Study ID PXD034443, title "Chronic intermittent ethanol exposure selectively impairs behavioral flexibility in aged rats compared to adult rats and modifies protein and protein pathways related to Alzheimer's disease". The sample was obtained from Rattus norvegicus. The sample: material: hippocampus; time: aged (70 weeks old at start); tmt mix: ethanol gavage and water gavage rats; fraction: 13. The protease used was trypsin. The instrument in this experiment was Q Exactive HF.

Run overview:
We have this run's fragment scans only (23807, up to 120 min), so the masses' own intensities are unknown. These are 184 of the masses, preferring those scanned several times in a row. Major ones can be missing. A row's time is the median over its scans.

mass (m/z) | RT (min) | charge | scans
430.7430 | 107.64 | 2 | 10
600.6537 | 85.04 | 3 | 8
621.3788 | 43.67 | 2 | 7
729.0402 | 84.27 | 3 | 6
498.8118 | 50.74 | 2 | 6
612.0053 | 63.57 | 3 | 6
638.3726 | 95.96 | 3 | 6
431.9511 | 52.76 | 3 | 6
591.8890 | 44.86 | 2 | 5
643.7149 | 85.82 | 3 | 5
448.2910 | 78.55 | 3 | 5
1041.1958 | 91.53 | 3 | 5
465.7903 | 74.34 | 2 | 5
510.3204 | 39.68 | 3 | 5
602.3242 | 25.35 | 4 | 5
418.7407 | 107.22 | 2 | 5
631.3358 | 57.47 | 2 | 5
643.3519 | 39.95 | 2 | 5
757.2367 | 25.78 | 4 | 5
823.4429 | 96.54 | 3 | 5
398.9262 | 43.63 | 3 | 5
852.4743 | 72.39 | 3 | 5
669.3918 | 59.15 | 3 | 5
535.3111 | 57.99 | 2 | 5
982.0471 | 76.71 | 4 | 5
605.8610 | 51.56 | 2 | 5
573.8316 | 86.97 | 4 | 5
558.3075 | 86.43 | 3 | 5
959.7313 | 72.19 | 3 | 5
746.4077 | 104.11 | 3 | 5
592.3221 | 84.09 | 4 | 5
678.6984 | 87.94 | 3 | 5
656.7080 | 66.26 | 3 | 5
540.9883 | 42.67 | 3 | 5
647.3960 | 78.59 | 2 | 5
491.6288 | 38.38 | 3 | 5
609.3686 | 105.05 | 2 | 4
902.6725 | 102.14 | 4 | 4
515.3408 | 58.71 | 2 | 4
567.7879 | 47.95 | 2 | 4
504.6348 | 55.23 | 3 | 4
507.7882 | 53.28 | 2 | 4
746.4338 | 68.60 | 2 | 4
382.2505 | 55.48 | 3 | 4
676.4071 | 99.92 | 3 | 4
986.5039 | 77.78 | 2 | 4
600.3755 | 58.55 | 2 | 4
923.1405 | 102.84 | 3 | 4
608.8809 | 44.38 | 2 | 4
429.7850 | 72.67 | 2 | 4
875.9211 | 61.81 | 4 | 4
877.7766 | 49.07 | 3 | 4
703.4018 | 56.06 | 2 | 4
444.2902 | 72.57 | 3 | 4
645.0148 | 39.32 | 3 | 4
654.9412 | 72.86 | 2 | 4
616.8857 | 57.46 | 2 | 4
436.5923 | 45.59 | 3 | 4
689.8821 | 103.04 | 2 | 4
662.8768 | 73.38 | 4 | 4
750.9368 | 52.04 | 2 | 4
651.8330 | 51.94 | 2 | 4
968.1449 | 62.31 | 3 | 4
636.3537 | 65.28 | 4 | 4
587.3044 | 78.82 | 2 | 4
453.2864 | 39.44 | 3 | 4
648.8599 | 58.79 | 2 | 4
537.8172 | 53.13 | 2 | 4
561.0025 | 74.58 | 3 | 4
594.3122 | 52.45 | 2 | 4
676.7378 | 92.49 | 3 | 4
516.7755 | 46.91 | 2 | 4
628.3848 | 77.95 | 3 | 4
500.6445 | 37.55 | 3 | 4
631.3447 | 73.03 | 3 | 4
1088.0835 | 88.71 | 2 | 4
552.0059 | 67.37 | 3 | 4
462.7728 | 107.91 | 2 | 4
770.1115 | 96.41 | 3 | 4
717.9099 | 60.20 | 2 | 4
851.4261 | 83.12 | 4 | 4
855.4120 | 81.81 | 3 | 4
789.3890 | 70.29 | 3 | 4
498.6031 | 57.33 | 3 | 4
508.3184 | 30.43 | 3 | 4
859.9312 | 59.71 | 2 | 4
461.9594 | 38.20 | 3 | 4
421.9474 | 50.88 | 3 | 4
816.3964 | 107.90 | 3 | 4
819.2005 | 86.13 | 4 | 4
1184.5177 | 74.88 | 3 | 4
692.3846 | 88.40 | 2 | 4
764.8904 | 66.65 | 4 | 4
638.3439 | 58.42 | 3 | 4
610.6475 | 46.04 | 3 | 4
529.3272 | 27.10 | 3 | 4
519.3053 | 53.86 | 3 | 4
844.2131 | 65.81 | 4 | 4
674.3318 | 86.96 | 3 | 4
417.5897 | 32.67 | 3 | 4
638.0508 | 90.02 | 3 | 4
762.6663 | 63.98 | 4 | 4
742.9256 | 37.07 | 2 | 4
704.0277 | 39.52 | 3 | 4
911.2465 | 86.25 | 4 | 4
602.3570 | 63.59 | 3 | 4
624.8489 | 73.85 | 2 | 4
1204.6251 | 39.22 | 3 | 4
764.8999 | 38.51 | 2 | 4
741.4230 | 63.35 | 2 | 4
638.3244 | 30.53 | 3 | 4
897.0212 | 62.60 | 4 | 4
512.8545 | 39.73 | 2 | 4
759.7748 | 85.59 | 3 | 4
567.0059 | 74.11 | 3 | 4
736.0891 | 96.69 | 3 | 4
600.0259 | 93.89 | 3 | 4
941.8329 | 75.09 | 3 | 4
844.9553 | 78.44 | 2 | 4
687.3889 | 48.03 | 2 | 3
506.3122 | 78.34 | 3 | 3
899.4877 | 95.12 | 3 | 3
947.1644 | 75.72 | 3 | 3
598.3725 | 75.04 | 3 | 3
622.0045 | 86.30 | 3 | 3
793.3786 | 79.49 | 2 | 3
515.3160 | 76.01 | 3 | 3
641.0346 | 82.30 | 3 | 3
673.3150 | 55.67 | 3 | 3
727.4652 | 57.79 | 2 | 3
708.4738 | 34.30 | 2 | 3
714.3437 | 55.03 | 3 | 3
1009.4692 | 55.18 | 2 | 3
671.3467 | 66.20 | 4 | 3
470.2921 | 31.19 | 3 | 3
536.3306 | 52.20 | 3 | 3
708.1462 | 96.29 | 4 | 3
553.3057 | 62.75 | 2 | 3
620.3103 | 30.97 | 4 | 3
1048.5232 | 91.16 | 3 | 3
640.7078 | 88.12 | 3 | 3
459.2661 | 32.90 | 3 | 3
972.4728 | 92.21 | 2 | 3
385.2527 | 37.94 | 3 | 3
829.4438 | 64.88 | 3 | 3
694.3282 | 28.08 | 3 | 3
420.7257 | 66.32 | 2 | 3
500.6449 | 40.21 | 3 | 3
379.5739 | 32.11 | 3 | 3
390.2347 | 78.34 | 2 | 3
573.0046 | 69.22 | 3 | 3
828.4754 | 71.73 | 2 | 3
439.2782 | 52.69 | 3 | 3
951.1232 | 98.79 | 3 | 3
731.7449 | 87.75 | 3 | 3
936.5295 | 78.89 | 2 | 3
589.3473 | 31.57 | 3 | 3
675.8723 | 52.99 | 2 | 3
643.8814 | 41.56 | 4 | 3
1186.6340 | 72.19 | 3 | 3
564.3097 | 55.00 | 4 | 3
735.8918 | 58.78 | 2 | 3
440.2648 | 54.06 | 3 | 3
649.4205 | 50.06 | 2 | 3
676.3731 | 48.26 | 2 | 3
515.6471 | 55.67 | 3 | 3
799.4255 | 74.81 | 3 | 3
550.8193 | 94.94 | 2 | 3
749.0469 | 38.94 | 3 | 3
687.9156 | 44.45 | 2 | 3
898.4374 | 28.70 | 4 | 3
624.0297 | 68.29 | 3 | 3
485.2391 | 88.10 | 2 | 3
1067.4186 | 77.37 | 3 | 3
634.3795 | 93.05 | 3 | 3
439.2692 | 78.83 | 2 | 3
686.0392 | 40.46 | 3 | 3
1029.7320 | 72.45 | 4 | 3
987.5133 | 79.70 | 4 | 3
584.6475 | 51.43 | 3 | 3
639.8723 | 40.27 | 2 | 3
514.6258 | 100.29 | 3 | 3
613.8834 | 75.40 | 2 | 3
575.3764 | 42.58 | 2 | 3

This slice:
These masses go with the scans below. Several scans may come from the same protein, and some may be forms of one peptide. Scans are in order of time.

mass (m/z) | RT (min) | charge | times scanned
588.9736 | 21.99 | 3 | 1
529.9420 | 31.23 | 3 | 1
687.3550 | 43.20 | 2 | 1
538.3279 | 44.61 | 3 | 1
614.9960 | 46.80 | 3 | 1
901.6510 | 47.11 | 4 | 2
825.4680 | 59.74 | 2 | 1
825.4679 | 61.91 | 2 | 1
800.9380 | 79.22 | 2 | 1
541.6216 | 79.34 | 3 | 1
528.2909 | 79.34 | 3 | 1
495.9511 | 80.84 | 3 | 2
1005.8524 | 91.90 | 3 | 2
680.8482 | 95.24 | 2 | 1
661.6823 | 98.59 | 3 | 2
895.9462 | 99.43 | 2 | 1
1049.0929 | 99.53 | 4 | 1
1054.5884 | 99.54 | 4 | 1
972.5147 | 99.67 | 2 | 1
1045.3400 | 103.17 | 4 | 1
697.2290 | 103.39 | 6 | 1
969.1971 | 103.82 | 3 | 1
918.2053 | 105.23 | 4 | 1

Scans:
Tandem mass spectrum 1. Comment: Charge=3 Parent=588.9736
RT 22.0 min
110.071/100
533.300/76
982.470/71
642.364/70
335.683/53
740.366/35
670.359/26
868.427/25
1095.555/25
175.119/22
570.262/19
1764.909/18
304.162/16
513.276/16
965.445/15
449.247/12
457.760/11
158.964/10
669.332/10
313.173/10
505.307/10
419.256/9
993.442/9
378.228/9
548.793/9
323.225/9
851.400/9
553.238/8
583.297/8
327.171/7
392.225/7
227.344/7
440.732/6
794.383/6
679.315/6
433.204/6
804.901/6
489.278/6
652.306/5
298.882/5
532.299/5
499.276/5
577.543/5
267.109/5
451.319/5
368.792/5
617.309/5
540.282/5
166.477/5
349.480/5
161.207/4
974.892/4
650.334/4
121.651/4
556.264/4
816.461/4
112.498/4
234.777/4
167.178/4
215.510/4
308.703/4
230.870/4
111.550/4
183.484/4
Assignment: (tmtpro)-NNHLNQAVHEER [high]
Protein: RalA-binding protein 1 (Ralbp1, Q62796)
Identified fragments: {"immonium H": 110.071, "y1": 175.119, "int HE": 267.109, "y2": 304.162, "b3-NH3++": 327.171, "b3++": 335.683, "b4++": 392.225, "b1": 419.256, "y3": 433.204, "b5-NH3++": 440.732, "b5++": 449.247, "a2": 505.307, "b6++": 513.276, "b2": 533.300, "b7-NH3++": 540.282, "b7++": 548.793, "y4-NH3": 553.238, "y4": 570.262, "parent-NH3+++": 583.297, "a3": 642.364, "y5-NH3": 652.306, "y5": 669.332, "b3": 670.359, "y6": 740.366, "y7-NH3": 851.400, "y7": 868.427, "y8-NH3": 965.445, "y8": 982.470, "y9": 1095.555, "parent": 1764.909}

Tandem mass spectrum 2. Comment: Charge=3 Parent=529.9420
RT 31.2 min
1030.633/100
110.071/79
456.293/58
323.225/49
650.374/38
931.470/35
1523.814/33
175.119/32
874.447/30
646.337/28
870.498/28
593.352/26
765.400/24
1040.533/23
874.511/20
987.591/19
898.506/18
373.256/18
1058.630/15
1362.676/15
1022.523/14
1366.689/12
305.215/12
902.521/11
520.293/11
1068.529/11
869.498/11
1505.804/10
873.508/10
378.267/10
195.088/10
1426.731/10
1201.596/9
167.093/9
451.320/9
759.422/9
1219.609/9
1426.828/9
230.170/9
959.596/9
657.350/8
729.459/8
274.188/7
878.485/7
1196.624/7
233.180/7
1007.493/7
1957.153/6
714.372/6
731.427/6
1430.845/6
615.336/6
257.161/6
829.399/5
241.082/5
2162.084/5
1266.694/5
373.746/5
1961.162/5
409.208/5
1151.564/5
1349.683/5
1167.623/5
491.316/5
Assignment: (tmtpro)-Q(-nh3)ETLDGHM(ox)VVR [medium]
Protein: Neural cell adhesion molecule 1 (Ncam1, P13596), if the peptide is right
Identified fragments: {"immonium H": 110.071, "y1": 175.119, "y2-NH3": 257.161, "y2": 274.188, "tag ion": 305.215, "y3": 373.256, "y4-CH4SO": 456.293, "y4": 520.293, "y5-CH4SO": 593.352, "b3": 646.337, "y6-CH4SO": 650.374, "y5": 657.350, "y6": 714.372, "a4": 731.427, "b4": 759.422, "y7-CH4SO": 765.400, "y7": 829.399, "b5": 874.447, "y8-CH4SO": 878.485, "b6": 931.470, "a7": 1040.533, "b7": 1068.529, "b8-CH4SO": 1151.564}

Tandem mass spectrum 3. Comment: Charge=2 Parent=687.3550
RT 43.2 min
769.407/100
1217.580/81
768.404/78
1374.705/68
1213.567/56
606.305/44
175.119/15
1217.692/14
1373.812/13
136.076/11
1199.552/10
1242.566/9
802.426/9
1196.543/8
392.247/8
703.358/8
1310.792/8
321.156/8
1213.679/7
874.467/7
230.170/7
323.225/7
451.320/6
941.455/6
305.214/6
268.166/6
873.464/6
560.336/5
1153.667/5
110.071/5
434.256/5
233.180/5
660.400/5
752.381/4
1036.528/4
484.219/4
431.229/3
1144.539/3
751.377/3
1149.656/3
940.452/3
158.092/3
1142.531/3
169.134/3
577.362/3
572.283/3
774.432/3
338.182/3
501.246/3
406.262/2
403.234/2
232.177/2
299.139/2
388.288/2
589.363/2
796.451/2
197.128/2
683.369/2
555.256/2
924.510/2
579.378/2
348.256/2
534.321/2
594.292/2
Assignment: (tmtpro)-EGDPVAYYR [high]
Protein: SLIT and NTRK-like family, member 2 (Slitrk2, D3ZK41)
Identified fragments: {"immonium Y": 136.076, "y1-NH3": 158.092, "y1": 175.119, "int PVA": 268.166, "tag ion": 305.214, "y2-NH3": 321.156, "y2": 338.182, "a1": 406.262, "int PVAY": 431.229, "b1": 434.256, "y3-NH3": 484.219, "y3": 501.246, "y4-NH3": 555.256, "y4": 572.283, "int PVAYY": 594.292, "b3": 606.305, "b4": 703.358, "y6-NH3": 751.377, "y6": 768.404, "a5": 774.432, "b5": 802.426, "b6": 873.464, "y8": 940.452, "b7": 1036.528}

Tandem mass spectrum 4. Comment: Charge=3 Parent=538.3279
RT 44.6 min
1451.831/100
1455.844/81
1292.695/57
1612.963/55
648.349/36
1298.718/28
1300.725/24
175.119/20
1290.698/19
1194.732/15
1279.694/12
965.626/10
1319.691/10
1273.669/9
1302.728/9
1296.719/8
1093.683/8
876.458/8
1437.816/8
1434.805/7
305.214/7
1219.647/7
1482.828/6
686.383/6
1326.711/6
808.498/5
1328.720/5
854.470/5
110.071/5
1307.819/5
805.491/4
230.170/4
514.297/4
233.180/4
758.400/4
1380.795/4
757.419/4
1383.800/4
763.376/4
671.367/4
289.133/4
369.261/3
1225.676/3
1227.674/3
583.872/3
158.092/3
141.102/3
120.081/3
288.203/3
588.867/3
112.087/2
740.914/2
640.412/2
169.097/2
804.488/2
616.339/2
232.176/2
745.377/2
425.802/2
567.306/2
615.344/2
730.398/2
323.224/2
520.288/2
Assignment: (tmtpro)-K(tmtpro)LDQTIMR [high]
Protein: SWI/SNF related, matrix associated, actin dependent regulator of chromatin, subfamily d, member 1 (Smarcd1, D3ZBS9)
Identified fragments: {"immonium R-NH3": 112.087, "y1-NH3": 158.092, "y1": 175.119, "y2-NH3": 289.133, "tag ion": 305.214, "b1++": 369.261, "b2++": 425.802, "y4": 520.288, "b5-H2O++": 588.867, "y5": 648.349, "y6": 763.376, "y7": 876.458, "b3": 965.626, "b4": 1093.683, "b5": 1194.732, "b6": 1307.819, "parent": 1612.963}

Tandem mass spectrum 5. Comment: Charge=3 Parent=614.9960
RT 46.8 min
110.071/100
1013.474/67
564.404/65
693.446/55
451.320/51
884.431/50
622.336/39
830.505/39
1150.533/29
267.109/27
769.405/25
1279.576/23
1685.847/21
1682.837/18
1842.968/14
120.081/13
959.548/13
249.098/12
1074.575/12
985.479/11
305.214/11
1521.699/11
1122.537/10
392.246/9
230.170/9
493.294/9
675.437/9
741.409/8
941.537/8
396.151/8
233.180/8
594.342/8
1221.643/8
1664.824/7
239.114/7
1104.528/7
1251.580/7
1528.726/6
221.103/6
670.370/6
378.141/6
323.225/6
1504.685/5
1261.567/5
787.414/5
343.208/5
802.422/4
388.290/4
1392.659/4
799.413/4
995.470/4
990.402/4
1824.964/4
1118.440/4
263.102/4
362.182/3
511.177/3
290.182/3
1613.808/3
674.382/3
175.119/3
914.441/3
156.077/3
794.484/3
Assignment: (tmtpro)-STEFN(deam)EHELK(tmtpro) [high]
Protein: Visinin-like protein 1 (Vsnl1, P62762)
Identified fragments: {"immonium H": 110.071, "immonium F": 120.081, "int EH-CO": 239.114, "int EH-H2O": 249.098, "int FN(deam)": 263.102, "int EH": 267.109, "tag ion": 305.214, "int EHE-H2O": 378.141, "b1": 392.246, "int EHE": 396.151, "y1": 451.320, "b2": 493.294, "int N(deam)EHE": 511.177, "y2": 564.404, "a3": 594.342, "b3": 622.336, "y3-H2O": 675.437, "y3": 693.446, "a4": 741.409, "b4": 769.405, "y4": 830.505, "b5": 884.431, "y5-H2O": 941.537, "y5": 959.548, "a6": 985.479, "b6-H2O": 995.470, "b6": 1013.474, "y6": 1074.575, "a7": 1122.537, "b7": 1150.533, "y7": 1221.643, "a8": 1251.580, "b8-H2O": 1261.567, "b8": 1279.576, "b9": 1392.659, "parent": 1842.968}

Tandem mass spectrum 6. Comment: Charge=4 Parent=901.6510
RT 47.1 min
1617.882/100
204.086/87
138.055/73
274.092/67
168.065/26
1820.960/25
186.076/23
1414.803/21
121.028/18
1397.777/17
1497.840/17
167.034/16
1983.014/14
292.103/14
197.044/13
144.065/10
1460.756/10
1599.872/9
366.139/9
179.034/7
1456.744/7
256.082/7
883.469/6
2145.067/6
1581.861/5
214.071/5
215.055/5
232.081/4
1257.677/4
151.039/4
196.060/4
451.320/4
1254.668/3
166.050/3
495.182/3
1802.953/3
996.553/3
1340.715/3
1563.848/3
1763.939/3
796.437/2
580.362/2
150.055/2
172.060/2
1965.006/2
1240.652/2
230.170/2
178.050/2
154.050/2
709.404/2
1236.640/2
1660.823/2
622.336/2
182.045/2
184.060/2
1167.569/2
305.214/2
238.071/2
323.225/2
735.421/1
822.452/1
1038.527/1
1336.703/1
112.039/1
Assignment: (tmtpro)-N(HexNAc4Hex4Fuc1NeuAc2)ISSEEK(tmtpro) [fairly high]
Protein: Neural cell adhesion molecule 1 (Ncam1, P13596)
Identified fragments: {"oxonium HexNAc fragment": 138.055, "oxonium HexNAc fragment": 144.065, "oxonium HexNAc-2H2O": 168.065, "oxonium HexNAc-H2O": 186.076, "oxonium HexNAc": 204.086, "oxonium NeuAc-H2O": 274.092, "oxonium NeuAc": 292.103, "tag ion": 305.214, "oxonium HexHexNAc": 366.139, "y1": 451.320, "y2": 580.362, "y3": 709.404, "y4": 796.437, "y5": 883.469, "y6": 996.553, "Y0": 1414.803, "Y1": 1617.882, "Y1+Fuc": 1763.939, "Y2": 1820.960, "Y3": 1983.014, "Y4": 2145.067}

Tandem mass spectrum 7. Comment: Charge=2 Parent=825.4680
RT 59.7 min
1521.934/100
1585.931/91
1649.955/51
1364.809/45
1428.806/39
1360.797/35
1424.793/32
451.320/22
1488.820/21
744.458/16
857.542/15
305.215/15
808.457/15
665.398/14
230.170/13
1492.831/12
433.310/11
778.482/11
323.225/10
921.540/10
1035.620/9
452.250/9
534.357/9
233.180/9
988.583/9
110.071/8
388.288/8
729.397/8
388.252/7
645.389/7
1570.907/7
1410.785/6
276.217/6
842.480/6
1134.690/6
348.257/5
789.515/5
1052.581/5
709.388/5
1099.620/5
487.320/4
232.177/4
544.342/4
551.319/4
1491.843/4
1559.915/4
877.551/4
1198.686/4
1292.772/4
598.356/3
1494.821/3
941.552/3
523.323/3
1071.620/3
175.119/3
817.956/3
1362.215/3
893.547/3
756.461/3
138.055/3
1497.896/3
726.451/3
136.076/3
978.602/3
Assignment: (tmtpro)-M(ox)VGTVIMM(ox)K(tmtpro) [fairly high]
Protein: Visinin-like protein 1 (Vsnl1, P62762)
Identified fragments: {"tag ion": 305.215, "y1-H2O": 433.310, "y1": 451.320, "b1": 452.250, "b2-CH4SO": 487.320, "a2": 523.323, "y2-CH4SO": 534.357, "b3-CH4SO": 544.342, "b2": 551.319, "y2": 598.356, "b4-CH4SO": 645.389, "y3-CH4SO": 665.398, "b4": 709.388, "y3": 729.397, "b5-CH4SO": 744.458, "y4-CH4SO": 778.482, "b5": 808.457, "y4": 842.480, "b6-CH4SO": 857.542, "y5-CH4SO": 877.551, "a6": 893.547, "b6": 921.540, "y5": 941.552, "y6-CH4SO": 978.602, "b7-CH4SO": 988.583, "y7-CH4SO": 1035.620, "b7": 1052.581, "y7": 1099.620, "y8-CH4SO": 1134.690, "y8": 1198.686}

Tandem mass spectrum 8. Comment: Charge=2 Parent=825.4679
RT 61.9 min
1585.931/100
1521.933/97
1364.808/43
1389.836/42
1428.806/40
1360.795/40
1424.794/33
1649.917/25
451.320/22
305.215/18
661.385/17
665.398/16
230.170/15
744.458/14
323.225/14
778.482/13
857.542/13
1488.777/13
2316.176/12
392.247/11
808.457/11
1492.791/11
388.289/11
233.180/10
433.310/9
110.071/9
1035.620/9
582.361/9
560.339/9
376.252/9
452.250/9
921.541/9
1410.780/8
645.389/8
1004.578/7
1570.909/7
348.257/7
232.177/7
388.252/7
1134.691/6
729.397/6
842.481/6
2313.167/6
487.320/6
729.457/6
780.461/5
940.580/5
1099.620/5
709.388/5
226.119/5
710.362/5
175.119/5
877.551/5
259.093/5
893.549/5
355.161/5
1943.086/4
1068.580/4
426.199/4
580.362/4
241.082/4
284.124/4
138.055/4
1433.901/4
The same precursor as scan 7, but 2 min later. A modification may sit on another residue here, which would move the fragments between the two sites. Recurring here: that scan's b1, b4, b5, b6, y1, y3, y4 and y7.
Assignment: (tmtpro)-M(ox)VGTVIM(ox)MK(tmtpro) [fairly high]
Protein: Visinin-like protein 1 (Vsnl1, P62762)
Identified fragments: {"tag ion": 305.215, "y1-H2O": 433.310, "y1": 451.320, "b1": 452.250, "b2-CH4SO": 487.320, "y2": 582.361, "b4-CH4SO": 645.389, "y3-CH4SO": 665.398, "b4": 709.388, "y3": 729.397, "b5-CH4SO": 744.458, "y4-CH4SO": 778.482, "a5": 780.461, "b5": 808.457, "y4": 842.481, "b6-CH4SO": 857.542, "y5-CH4SO": 877.551, "a6": 893.549, "b6": 921.541, "b7-CH4SO": 1004.578, "y7-CH4SO": 1035.620, "b7": 1068.580, "y7": 1099.620, "y8-CH4SO": 1134.691}

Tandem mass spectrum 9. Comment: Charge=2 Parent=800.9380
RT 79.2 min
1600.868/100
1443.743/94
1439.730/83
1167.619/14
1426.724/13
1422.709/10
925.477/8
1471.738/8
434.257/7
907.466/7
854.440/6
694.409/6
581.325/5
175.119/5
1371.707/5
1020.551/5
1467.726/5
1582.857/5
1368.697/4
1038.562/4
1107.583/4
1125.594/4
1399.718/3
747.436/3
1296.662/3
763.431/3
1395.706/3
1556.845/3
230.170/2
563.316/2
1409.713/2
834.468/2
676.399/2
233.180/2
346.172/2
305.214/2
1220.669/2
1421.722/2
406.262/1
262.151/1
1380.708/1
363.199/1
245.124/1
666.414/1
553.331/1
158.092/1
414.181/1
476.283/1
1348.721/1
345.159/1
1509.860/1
Assignment: (tmtpro)-EFIC(cam)ALSITSR [high]
Protein: Visinin-like protein 1 (Vsnl1, P62762)
Identified fragments: {"y1-NH3": 158.092, "y1": 175.119, "y2-NH3": 245.124, "y2": 262.151, "tag ion": 305.214, "int IC(cam)A": 345.159, "y3-NH3": 346.172, "y3": 363.199, "a1": 406.262, "b1": 434.257, "y4": 476.283, "a2": 553.331, "y5": 563.316, "b2": 581.325, "a3": 666.414, "y6": 676.399, "b3": 694.409, "y7": 747.436, "b4": 854.440, "y8": 907.466, "b5": 925.477, "y9": 1020.551, "b6": 1038.562, "b7-H2O": 1107.583, "b7": 1125.594, "y10": 1167.619, "b8-H2O": 1220.669, "parent": 1600.868}

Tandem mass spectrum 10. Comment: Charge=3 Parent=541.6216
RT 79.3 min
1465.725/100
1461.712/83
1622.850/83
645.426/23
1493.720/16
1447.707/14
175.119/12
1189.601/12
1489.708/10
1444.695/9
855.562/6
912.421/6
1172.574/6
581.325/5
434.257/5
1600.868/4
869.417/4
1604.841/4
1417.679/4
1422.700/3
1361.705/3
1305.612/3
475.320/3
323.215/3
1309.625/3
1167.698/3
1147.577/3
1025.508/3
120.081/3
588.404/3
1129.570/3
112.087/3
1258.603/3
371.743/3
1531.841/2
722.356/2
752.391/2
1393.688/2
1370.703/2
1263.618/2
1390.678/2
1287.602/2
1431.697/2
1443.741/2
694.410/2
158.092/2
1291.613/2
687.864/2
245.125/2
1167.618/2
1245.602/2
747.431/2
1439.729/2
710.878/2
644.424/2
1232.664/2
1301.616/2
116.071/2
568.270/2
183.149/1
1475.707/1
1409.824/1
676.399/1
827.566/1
Assignment: no peptide assigned

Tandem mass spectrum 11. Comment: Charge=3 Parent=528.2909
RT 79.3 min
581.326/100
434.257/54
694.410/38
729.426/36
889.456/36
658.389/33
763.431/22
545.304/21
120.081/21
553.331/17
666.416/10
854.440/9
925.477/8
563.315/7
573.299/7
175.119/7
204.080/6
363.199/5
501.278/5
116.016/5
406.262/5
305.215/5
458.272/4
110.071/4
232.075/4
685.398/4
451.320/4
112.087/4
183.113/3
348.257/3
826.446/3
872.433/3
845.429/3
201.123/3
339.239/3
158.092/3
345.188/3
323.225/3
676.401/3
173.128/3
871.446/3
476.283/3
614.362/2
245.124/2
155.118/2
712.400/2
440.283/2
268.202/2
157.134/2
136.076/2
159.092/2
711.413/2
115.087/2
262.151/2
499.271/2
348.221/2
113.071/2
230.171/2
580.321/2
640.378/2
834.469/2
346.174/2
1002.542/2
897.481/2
Against scan 9, this peptide measures about 18.01 Da lighter. Recurring here: scan 9's b2, b3, b4, b5, y1, y2, y3 and y4. Moved by the same mass: that scan's y5 to 545.304, y6 to 658.389, y7 to 729.426, y8 to 889.456, y9 to 1002.542.
Assignment: (tmtpro)-EFIC(cam)ALS(-h2o)ITSR [fairly high]
Protein: Visinin-like protein 1 (Vsnl1, P62762)
Identified fragments: {"immonium R-NH3": 112.087, "immonium F": 120.081, "int LS(-h2o)-CO": 155.118, "y1-NH3": 158.092, "y1": 175.119, "int LS(-h2o)": 183.113, "int C(cam)A-CO": 204.080, "int C(cam)A": 232.075, "y2-NH3": 245.124, "y2": 262.151, "tag ion": 305.215, "y3-H2O": 345.188, "y3-NH3": 346.174, "y3": 363.199, "a1": 406.262, "b1": 434.257, "y4-H2O": 458.272, "y4": 476.283, "y5": 545.304, "a2": 553.331, "b2-H2O": 563.315, "b2": 581.326, "y6-H2O": 640.378, "y6": 658.389, "a3": 666.416, "b3-H2O": 676.401, "b3": 694.410, "y7-H2O": 711.413, "y7-NH3": 712.400, "y7": 729.426, "a4": 826.446, "b4": 854.440, "y8-H2O": 871.446, "y8-NH3": 872.433, "y8": 889.456, "a5": 897.481, "b5": 925.477, "y9": 1002.542}

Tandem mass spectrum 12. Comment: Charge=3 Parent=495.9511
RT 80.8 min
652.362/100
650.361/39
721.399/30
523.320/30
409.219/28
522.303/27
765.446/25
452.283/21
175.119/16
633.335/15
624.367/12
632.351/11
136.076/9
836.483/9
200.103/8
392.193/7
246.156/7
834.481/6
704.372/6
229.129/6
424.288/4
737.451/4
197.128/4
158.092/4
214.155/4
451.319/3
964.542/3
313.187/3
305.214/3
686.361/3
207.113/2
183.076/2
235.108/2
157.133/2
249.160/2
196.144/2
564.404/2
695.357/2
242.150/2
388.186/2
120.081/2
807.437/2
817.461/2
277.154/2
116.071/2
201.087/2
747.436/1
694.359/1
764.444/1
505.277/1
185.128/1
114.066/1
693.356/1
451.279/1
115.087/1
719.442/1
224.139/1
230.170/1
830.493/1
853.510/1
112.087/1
Assignment: (tmtpro)-FAELAQIYAR [high]
Protein: Omega-amidase NIT2 (Nit2, Q497B0)
Identified fragments: {"immonium R-NH3": 112.087, "immonium F": 120.081, "immonium Y": 136.076, "int LA-CO": 157.133, "y1-NH3": 158.092, "y1": 175.119, "int AE-H2O": 183.076, "int LA": 185.128, "int AQ": 200.103, "int AE": 201.087, "int YA-CO": 207.113, "int QI-CO": 214.155, "y2-NH3": 229.129, "int YA": 235.108, "int QI": 242.150, "y2": 246.156, "int IY-CO": 249.160, "int IY": 277.154, "tag ion": 305.214, "int LAQ": 313.187, "y3-NH3": 392.193, "y3": 409.219, "a1": 424.288, "b1": 452.283, "y4-NH3": 505.277, "y4": 522.303, "b2": 523.320, "a3": 624.367, "y5-NH3": 633.335, "y5": 650.361, "b3": 652.362, "y6-NH3": 704.372, "y6": 721.399, "a4": 737.451, "b4-H2O": 747.436, "b4": 765.446, "y7-NH3": 817.461, "y7": 834.481, "b5": 836.483, "b6": 964.542}

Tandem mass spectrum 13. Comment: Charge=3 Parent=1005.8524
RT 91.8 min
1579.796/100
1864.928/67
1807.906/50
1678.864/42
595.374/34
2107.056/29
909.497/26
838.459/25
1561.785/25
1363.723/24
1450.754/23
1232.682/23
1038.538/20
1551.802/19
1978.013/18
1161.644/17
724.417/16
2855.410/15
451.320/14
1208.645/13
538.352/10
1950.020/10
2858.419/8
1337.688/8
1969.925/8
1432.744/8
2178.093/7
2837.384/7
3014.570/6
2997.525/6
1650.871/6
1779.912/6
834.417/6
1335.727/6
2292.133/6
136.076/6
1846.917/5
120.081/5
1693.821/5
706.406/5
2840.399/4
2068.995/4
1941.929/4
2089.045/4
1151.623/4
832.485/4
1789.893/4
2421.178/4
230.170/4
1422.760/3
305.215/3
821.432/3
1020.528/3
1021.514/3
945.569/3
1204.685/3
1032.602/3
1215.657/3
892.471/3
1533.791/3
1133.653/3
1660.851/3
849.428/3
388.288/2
Assignment: (tmtpro)-LREELSEAMSEVEGLEANEGSK(tmtpro) [high]
Protein: Cytohesin-2 (Cyth2, P63035)
Identified fragments: {"tag ion": 305.215, "y1": 451.320, "y2": 538.352, "y3": 595.374, "y4-H2O": 706.406, "y4": 724.417, "y5-NH3": 821.432, "b4": 832.485, "y5": 838.459, "y6-NH3": 892.471, "y6": 909.497, "b5": 945.569, "y7-H2O": 1020.528, "y7-NH3": 1021.514, "b6": 1032.602, "y7": 1038.538, "a7": 1133.653, "y8": 1151.623, "b7": 1161.644, "a8": 1204.685, "y9": 1208.645, "b8-NH3": 1215.657, "b8": 1232.682, "a9": 1335.727, "y10": 1337.688, "b9": 1363.723, "a10": 1422.760, "b10-H2O": 1432.744, "b10": 1450.754, "a11": 1551.802, "b11-H2O": 1561.785, "b11": 1579.796, "a12": 1650.871, "b12-H2O": 1660.851, "b12": 1678.864, "a13": 1779.912, "b13-H2O": 1789.893, "b13": 1807.906, "b14-H2O": 1846.917, "b14": 1864.928, "a15": 1950.020, "b15": 1978.013, "b16-H2O": 2089.045, "b16": 2107.056, "b17": 2178.093, "b18": 2292.133, "b19": 2421.178}

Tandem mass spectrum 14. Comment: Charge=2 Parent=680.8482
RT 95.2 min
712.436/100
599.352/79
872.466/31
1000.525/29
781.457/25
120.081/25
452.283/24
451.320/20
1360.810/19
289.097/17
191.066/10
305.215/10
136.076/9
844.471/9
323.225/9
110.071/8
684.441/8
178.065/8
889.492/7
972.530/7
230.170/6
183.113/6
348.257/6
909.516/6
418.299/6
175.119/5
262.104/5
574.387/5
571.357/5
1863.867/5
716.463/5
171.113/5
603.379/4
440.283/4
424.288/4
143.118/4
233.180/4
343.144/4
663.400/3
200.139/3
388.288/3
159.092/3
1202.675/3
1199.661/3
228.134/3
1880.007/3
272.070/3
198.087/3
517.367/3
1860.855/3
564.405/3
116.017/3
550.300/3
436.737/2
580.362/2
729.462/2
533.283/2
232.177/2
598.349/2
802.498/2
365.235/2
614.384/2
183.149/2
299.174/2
Assignment: (tmtpro)-FFLC(cam)QVAGD [high]
Protein: Neural cell adhesion molecule 1 (Ncam1, P13596)
Identified fragments: {"immonium F": 120.081, "int VA-CO": 143.118, "int VA": 171.113, "y2": 191.066, "int QV-CO": 200.139, "int QV": 228.134, "y3": 262.104, "int C(cam)Q": 289.097, "int QVA": 299.174, "tag ion": 305.215, "a1": 424.288, "b1": 452.283, "a2": 571.357, "b2": 599.352, "a3": 684.441, "b3": 712.436, "a4": 844.471, "b4": 872.466, "a5": 972.530, "b5": 1000.525}

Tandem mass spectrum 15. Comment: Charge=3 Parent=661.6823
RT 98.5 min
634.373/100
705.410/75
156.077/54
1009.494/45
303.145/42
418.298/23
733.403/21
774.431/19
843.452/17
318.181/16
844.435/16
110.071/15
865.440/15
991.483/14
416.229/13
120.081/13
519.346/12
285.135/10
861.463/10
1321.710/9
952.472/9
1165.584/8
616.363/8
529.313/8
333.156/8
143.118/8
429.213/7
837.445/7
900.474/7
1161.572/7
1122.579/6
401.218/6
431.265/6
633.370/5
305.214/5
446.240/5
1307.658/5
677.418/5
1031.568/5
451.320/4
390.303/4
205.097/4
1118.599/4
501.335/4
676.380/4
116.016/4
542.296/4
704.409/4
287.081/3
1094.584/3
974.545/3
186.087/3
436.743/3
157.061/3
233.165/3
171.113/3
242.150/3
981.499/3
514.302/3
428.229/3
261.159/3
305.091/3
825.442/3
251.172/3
Assignment: (tmtpro)-LTDAC(cam)SGLQGFLIFH [high]
Protein: Tubulin alpha-8 chain (Tuba8, Q6AY56)
Identified fragments: {"immonium H": 110.071, "immonium F": 120.081, "int GL-CO": 143.118, "y1": 156.077, "int GL": 171.113, "int QG": 186.087, "int GF": 205.097, "int FL-CO": 233.165, "int LQ": 242.150, "int FL": 261.159, "y2-H2O": 285.135, "int C(cam)SG-H2O": 287.081, "y2": 303.145, "int C(cam)SG": 305.091, "tag ion": 305.214, "int GFL": 318.181, "int QGF": 333.156, "a1": 390.303, "y3": 416.229, "b1": 418.298, "int GFLI": 431.265, "int LQGF": 446.240, "b2-H2O": 501.335, "b2": 519.346, "y4": 529.313, "b3-H2O": 616.363, "b3": 634.373, "y5": 676.380, "a4": 677.418, "b4": 705.410, "y6": 733.403, "a5": 837.445, "y7-NH3": 844.435, "y7": 861.463, "b5": 865.440, "b6": 952.472, "y8": 974.545, "a7": 981.499, "b7-H2O": 991.483, "b7": 1009.494, "y9": 1031.568, "a8": 1094.584, "y10": 1118.599, "b8": 1122.579, "b10": 1307.658}

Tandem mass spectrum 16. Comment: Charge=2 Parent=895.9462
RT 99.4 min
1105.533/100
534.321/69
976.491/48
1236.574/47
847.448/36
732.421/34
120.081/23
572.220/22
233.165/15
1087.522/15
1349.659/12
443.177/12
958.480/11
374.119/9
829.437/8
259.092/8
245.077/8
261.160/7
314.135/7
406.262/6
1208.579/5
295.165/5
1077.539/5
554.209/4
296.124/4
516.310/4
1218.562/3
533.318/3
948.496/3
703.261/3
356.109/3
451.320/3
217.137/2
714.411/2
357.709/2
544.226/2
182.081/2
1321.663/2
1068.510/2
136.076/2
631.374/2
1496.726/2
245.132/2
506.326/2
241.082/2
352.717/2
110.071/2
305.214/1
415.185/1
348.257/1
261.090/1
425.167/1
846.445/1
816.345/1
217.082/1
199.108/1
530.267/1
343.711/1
Assignment: (tmtpro)-TQPTDEEMLFIY [high]
Protein: Acyl-CoA-binding protein (Dbi, P11030)
Identified fragments: {"immonium F": 120.081, "immonium Y": 136.076, "y1": 182.081, "int PT": 199.108, "int TD": 217.082, "int ML-CO": 217.137, "int LF-CO": 233.165, "int EE-H2O": 241.082, "int DE": 245.077, "int ML": 245.132, "int EE": 259.092, "int EM": 261.090, "int LF": 261.160, "y2": 295.165, "int PTD-H2O": 296.124, "tag ion": 305.214, "int PTD": 314.135, "int DEE-H2O": 356.109, "int DEE": 374.119, "b1": 406.262, "int PTDE": 443.177, "a2": 506.326, "b2-H2O": 516.310, "b2": 534.321, "int PTDEE": 572.220, "b3": 631.374, "int PTDEEM": 703.261, "b4-H2O": 714.411, "b4": 732.421, "b5-H2O": 829.437, "b5": 847.448, "a6": 948.496, "b6-H2O": 958.480, "b6": 976.491, "a7": 1077.539, "b7-H2O": 1087.522, "b7": 1105.533, "a8": 1208.579, "b8-H2O": 1218.562, "b8": 1236.574, "a9": 1321.663, "b9": 1349.659, "b10": 1496.726}

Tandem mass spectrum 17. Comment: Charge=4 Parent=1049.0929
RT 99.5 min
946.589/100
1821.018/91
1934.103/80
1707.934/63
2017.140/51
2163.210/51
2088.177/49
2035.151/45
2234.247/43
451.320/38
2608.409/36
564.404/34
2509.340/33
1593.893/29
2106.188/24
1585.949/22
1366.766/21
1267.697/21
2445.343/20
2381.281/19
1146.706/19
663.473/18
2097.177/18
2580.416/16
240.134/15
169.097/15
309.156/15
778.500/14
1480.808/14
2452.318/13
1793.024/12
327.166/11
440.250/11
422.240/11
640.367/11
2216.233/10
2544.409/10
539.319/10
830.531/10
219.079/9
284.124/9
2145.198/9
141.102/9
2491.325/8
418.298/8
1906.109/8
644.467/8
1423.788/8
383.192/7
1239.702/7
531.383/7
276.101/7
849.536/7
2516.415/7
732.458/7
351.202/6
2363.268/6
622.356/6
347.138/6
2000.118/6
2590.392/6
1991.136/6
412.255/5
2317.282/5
Assignment: (tmtpro)-LLLADENGHVGGINLLTAGAM(ox)AGVPAASLVTPADVIK(tmtpro) [high]
Protein: Electrogenic aspartate/glutamate antiporter SLC25A12, mitochondrial (Slc25a12, F1LX07)
Identified fragments: {"int PA-CO": 141.102, "int PA": 169.097, "int AM(ox)": 219.079, "int PAA": 240.134, "int GAM(ox)": 276.101, "int PAD": 284.124, "int PAAS": 327.166, "int AGAM(ox)": 347.138, "int PADV": 383.192, "b1": 418.298, "int PAASL": 440.250, "y1": 451.320, "b2": 531.383, "int PAASLV": 539.319, "y2": 564.404, "b3": 644.467, "y3": 663.473, "y4": 778.500, "b5": 830.531, "y5": 849.536, "y6": 946.589, "y8": 1146.706, "a9": 1239.702, "b9": 1267.697, "b10": 1366.766, "b11": 1423.788, "b12": 1480.808, "y13": 1585.949, "b13": 1593.893, "b14": 1707.934, "a15": 1793.024, "b15": 1821.018, "a16": 1906.109, "b16": 1934.103, "b17-H2O": 2017.140, "b17": 2035.151, "y19": 2088.177, "parent++": 2097.177, "b18": 2106.188, "b19-H2O": 2145.198, "b19": 2163.210, "b20-H2O": 2216.233, "b20": 2234.247, "b21-CH4SO": 2317.282, "b21-H2O": 2363.268, "b21": 2381.281, "b23-CH4SO": 2445.343, "b22": 2452.318, "b23-H2O": 2491.325, "b23": 2509.340, "b24-CH4SO": 2544.409, "a24": 2580.416, "b24-H2O": 2590.392, "b24": 2608.409}

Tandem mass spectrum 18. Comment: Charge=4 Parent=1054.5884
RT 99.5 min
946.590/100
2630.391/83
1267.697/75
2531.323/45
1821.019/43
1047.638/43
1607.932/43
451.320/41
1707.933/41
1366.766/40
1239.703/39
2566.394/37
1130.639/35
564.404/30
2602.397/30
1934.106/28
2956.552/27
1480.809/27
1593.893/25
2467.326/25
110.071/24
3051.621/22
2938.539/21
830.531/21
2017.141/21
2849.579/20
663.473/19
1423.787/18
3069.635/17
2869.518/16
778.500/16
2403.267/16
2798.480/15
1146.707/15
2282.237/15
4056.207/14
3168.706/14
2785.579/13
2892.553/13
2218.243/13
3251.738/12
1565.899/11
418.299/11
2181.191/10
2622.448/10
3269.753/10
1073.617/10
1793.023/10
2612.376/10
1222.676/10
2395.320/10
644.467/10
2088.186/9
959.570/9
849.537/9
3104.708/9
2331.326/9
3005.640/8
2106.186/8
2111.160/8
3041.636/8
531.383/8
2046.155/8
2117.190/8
Assignment: no confident match

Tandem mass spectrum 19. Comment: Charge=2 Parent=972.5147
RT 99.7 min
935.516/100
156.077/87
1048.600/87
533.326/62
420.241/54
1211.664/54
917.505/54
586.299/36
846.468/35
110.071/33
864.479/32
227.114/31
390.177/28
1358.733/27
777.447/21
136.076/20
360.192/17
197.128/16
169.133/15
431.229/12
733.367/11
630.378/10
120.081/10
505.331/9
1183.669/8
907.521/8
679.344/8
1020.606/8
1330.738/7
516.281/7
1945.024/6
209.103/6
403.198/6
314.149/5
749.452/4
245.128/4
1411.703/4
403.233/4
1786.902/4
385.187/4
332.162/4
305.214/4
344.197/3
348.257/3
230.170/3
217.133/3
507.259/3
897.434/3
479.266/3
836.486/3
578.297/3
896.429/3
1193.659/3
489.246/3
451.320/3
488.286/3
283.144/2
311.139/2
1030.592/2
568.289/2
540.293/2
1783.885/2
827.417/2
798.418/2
Assignment: (tmtpro)-DIPFSAIYFPVYAH [high]
Protein: Electrogenic aspartate/glutamate antiporter SLC25A12, mitochondrial (Slc25a12, F1LX07)
Identified fragments: {"immonium H": 110.071, "immonium F": 120.081, "immonium Y": 136.076, "y1": 156.077, "int PV-CO": 169.133, "int PV": 197.128, "y2-H2O": 209.103, "int PF-CO": 217.133, "y2": 227.114, "int PF": 245.128, "int YF-CO": 283.144, "tag ion": 305.214, "int YF": 311.139, "int PFS-H2O": 314.149, "int PFS": 332.162, "int FPV": 344.197, "int PVY": 360.192, "y3": 390.177, "int PFSA": 403.198, "b1": 420.241, "int PVYA": 431.229, "y4": 489.246, "a2": 505.331, "int YFPV": 507.259, "int PFSAI": 516.281, "b2": 533.326, "y5": 586.299, "b3": 630.378, "int PFSAIY": 679.344, "y6": 733.367, "a4": 749.452, "b4": 777.447, "a5": 836.486, "b5-H2O": 846.468, "b5": 864.479, "y7": 896.429, "y7 iso1": 897.434, "a6": 907.521, "b6-H2O": 917.505, "b6": 935.516, "a7": 1020.606, "b7-H2O": 1030.592, "b7": 1048.600, "a8": 1183.669, "b8-H2O": 1193.659, "b8": 1211.664, "a9": 1330.738, "b9": 1358.733, "y12": 1411.703}

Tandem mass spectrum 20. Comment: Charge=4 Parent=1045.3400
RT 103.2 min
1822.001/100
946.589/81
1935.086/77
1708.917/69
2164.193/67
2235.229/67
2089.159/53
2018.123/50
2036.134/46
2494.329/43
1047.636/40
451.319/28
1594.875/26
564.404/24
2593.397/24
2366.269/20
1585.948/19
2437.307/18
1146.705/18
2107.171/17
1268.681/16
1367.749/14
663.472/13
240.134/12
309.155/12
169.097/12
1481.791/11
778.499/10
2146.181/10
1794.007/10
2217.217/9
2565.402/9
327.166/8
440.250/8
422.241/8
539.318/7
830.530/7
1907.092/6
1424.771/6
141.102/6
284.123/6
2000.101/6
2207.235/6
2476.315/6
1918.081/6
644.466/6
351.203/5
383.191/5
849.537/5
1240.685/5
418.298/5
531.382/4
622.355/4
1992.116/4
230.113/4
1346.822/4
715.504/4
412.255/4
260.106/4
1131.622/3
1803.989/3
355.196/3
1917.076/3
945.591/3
Relative to scan 17, this peptide measures about 15.01 Da lighter. Recurring here: scan 17's y1, y2, y3, y4, y5, y6, y8 and y13. Moved by the same mass: that scan's b21 to 2366.269, b22 to 2437.307, b23 to 2494.329, b24 to 2593.397.
Assignment: (tmtpro)-LLLADEN(deam)GHVGGINLLTAGAMAGVPAASLVTPADVIK(tmtpro) [fairly high]
Protein: Electrogenic aspartate/glutamate antiporter SLC25A12, mitochondrial (Slc25a12, F1LX07)
Identified fragments: {"int PA-CO": 141.102, "int PA": 169.097, "int TAG": 230.113, "int PAA": 240.134, "int GAM": 260.106, "int PAD": 284.123, "int PAAS": 327.166, "int PADV": 383.191, "b1": 418.298, "int PAASL": 440.250, "y1": 451.319, "b2": 531.382, "int PAASLV": 539.318, "y2": 564.404, "b3": 644.466, "y3": 663.472, "b4": 715.504, "y4": 778.499, "b5": 830.530, "y5": 849.537, "y6": 946.589, "y7": 1047.636, "b8": 1131.622, "y8": 1146.705, "a9": 1240.685, "b9": 1268.681, "y10": 1346.822, "b10": 1367.749, "b11": 1424.771, "b12": 1481.791, "y13": 1585.948, "b13": 1594.875, "b14": 1708.917, "a15": 1794.007, "b15-H2O": 1803.989, "b15": 1822.001, "a16": 1907.092, "b16-H2O": 1917.076, "b16-H2O iso1": 1918.081, "b16": 1935.086, "b17-H2O": 2018.123, "b17": 2036.134, "b18-H2O": 2089.159, "b18": 2107.171, "b19-H2O": 2146.181, "b19": 2164.193, "a20": 2207.235, "b20-H2O": 2217.217, "b20": 2235.229, "b21": 2366.269, "b22": 2437.307, "b23-H2O": 2476.315, "b23": 2494.329, "a24": 2565.402, "b24": 2593.397}

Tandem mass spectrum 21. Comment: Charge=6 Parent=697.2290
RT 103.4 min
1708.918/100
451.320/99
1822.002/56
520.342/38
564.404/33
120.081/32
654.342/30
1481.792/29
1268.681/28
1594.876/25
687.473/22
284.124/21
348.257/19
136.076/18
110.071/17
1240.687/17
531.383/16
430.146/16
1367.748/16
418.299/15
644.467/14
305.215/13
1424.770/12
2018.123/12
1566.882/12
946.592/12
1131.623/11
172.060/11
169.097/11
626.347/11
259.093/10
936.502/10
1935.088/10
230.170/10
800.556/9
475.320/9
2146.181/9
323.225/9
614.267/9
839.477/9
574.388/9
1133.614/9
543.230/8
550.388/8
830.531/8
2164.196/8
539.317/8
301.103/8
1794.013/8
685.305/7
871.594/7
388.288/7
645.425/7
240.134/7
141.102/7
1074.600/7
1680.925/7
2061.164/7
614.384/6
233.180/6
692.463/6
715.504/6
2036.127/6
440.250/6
The same neutral mass as scan 20, in a different charge state and at about the same time. Recurring here: scan 20's b14, b15, b16, b17, b19, y1, y2 and y6.
Assignment: (tmtpro)-LLLADEN(deam)GHVGGINLLTAGAMAGVPAASLVTPADVIK(tmtpro) [high]
Protein: Electrogenic aspartate/glutamate antiporter SLC25A12, mitochondrial (Slc25a12, F1LX07)
Identified fragments: {"immonium H": 110.071, "int PA-CO": 141.102, "int PA": 169.097, "int PAA": 240.134, "int PAD": 284.124, "tag ion": 305.215, "b1": 418.299, "int PAASL": 440.250, "y1": 451.320, "b2": 531.383, "int PAASLV": 539.317, "y2": 564.404, "b3": 644.467, "b4": 715.504, "b5": 830.531, "y6": 946.592, "b7": 1074.600, "b8": 1131.623, "a9": 1240.687, "b9": 1268.681, "b10": 1367.748, "b11": 1424.770, "b12": 1481.792, "a13": 1566.882, "b13": 1594.876, "a14": 1680.925, "b14": 1708.918, "a15": 1794.013, "b15": 1822.002, "b16": 1935.088, "b17-H2O": 2018.123, "b17": 2036.127, "b19-H2O": 2146.181, "b19": 2164.196}

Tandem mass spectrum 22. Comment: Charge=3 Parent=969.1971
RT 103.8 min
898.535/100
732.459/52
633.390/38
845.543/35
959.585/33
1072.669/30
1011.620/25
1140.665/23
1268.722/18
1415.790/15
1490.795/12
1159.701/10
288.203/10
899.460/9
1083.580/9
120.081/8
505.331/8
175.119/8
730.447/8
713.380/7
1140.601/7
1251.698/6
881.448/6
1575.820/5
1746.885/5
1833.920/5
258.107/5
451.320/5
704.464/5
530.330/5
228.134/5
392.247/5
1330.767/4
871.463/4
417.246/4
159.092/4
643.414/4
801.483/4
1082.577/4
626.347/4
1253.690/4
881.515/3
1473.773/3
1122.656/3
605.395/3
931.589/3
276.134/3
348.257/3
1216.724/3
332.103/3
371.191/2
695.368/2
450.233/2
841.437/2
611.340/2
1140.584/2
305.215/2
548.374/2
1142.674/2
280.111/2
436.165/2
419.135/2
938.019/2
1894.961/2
Assignment: (tmtpro)-SLQVLNLSGNC(cam)FQELPASLLELR [high]
Protein: Leucine rich repeat containing 58 (Lrrc58, A0ABK0LTN7)
Identified fragments: {"immonium F": 120.081, "y1": 175.119, "int QV": 228.134, "int QE": 258.107, "int FQ": 276.134, "y2": 288.203, "tag ion": 305.215, "int GNC(cam)": 332.103, "int QEL": 371.191, "b1": 392.247, "y3": 417.246, "int SGNC(cam)": 419.135, "int C(cam)FQ": 436.165, "b2": 505.331, "y4": 530.330, "a3": 605.395, "int PASLLE": 611.340, "y11-NH3++": 626.347, "b3": 633.390, "y5": 643.414, "a4": 704.464, "y6": 730.447, "b4": 732.459, "y7": 801.483, "b5": 845.543, "y8-NH3": 881.515, "y8": 898.535, "a6": 931.589, "b6": 959.585, "y9": 1011.620, "b7": 1072.669, "y10-H2O": 1122.656, "y10": 1140.665, "b8-NH3": 1142.674, "b8": 1159.701, "b9": 1216.724, "y11-NH3": 1251.698, "y11": 1268.722, "b10": 1330.767, "y12": 1415.790, "b11-NH3": 1473.773, "b11": 1490.795, "y13": 1575.820, "y15": 1746.885, "y16": 1833.920, "b14": 1894.961}

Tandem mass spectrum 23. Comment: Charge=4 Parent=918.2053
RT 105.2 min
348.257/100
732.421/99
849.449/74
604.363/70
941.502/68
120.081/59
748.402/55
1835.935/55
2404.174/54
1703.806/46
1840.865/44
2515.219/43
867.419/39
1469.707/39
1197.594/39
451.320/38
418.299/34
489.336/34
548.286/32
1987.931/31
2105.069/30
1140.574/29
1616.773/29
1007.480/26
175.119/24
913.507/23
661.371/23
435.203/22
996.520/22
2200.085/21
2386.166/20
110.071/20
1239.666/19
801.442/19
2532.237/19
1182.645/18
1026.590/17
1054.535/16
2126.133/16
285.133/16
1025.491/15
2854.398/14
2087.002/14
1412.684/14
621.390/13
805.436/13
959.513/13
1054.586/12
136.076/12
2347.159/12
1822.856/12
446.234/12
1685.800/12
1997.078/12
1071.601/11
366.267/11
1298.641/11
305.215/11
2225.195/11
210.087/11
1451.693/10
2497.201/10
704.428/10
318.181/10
Assignment: (tmtpro)-LTDAC(cam)SGLQ(deam)GFLIFHSFGGGTGSGFTSLLMER picked at isotope +1 [medium]; alternatively (tmtpro)-LTDAC(cam)SGLQGFLIFHSFGGGTGSGFTSLLMER picked at isotope +2 [very low]
Either deamidation, or the instrument picked a heavier isotope.
Protein: Tubulin alpha-8 chain (Tuba8, Q6AY56)
Identified fragments (first sequence): {"immonium H": 110.071, "immonium F": 120.081, "y1": 175.119, "tag ion": 305.215, "int GFL": 318.181, "b1": 418.299, "y3": 435.203, "y4": 548.286, "y5": 661.371, "y6": 748.402, "y7": 849.449, "y8": 996.520, "y10": 1140.574, "y11": 1197.594, "y12": 1298.641, "y14": 1412.684, "y15-H2O": 1451.693, "y15": 1469.707, "y16": 1616.773, "y17-H2O": 1685.800, "y17": 1703.806, "y18-H2O": 1822.856, "y18": 1840.865, "y19": 1987.931}

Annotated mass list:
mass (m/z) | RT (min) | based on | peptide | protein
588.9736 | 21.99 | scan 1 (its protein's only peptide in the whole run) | (tmtpro)-NNHLNQAVHEER | Ralbp1 (rests on one peptide)
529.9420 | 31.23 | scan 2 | (tmtpro)-Q(-nh3)ETLDGHM(ox)VVR (uncertain) | Ncam1, if the peptide is right
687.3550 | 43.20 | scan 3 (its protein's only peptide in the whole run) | (tmtpro)-EGDPVAYYR | Slitrk2 (rests on one peptide)
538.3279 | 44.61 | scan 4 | (tmtpro)-K(tmtpro)LDQTIMR | Smarcd1
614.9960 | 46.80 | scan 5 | (tmtpro)-STEFN(deam)EHELK(tmtpro) | Vsnl1
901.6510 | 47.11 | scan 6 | (tmtpro)-N(HexNAc4Hex4Fuc1NeuAc2)ISSEEK(tmtpro) | Ncam1
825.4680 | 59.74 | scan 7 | (tmtpro)-M(ox)VGTVIMM(ox)K(tmtpro) | Vsnl1
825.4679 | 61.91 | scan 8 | (tmtpro)-M(ox)VGTVIM(ox)MK(tmtpro) | Vsnl1
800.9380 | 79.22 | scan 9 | (tmtpro)-EFIC(cam)ALSITSR | Vsnl1
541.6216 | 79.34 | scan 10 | unlabelled | -
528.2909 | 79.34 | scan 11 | (tmtpro)-EFIC(cam)ALS(-h2o)ITSR | Vsnl1
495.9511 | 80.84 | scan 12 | (tmtpro)-FAELAQIYAR | Nit2
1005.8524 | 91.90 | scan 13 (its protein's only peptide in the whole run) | (tmtpro)-LREELSEAMSEVEGLEANEGSK(tmtpro) | Cyth2 (rests on one peptide)
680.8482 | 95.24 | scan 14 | (tmtpro)-FFLC(cam)QVAGD | Ncam1
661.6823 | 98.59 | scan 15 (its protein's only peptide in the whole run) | (tmtpro)-LTDAC(cam)SGLQGFLIFH | Tuba8 (rests on one peptide)
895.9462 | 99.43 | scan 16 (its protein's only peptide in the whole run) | (tmtpro)-TQPTDEEMLFIY | Dbi (rests on one peptide)
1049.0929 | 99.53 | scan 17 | (tmtpro)-LLLADENGHVGGINLLTAGAM(ox)AGVPAASLVTPADVIK(tmtpro) | Slc25a12
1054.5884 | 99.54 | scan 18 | unlabelled | -
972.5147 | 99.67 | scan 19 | (tmtpro)-DIPFSAIYFPVYAH | Slc25a12
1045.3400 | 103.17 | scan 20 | (tmtpro)-LLLADEN(deam)GHVGGINLLTAGAMAGVPAASLVTPADVIK(tmtpro) | Slc25a12
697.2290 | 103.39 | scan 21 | (tmtpro)-LLLADEN(deam)GHVGGINLLTAGAMAGVPAASLVTPADVIK(tmtpro) | Slc25a12
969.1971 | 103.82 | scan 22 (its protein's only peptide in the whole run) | (tmtpro)-SLQVLNLSGNC(cam)FQELPASLLELR | Lrrc58 (rests on one peptide)
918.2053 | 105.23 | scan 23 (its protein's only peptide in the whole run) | (tmtpro)-LTDAC(cam)SGLQ(deam)GFLIFHSFGGGTGSGFTSLLMER picked at isotope +1 (uncertain) | Tuba8 (rests on one peptide)

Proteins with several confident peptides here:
- Scans 5, 7, 8, 9 and 11: 3 peptides of Visinin-like protein 1 (Vsnl1, P62762). These scans cover residues 19-28, 84-94 and 131-139 of its 191 residues.
- Scans 6 and 14: 2 peptides of Neural cell adhesion molecule 1 (Ncam1, P13596). These scans cover residues 38-46 and 348-354 of its 858 residues. Scan 2 may belong here too.
- Scans 15 and 23: 2 peptides of Tubulin alpha-8 chain (Tuba8, Q6AY56). These scans cover residues 125-156 of its 449 residues.
- Scans 17, 19, 20 and 21: 2 peptides of Electrogenic aspartate/glutamate antiporter SLC25A12, mitochondrial (Slc25a12, F1LX07). These scans cover residues 490-503 and 506-542 of its 676 residues.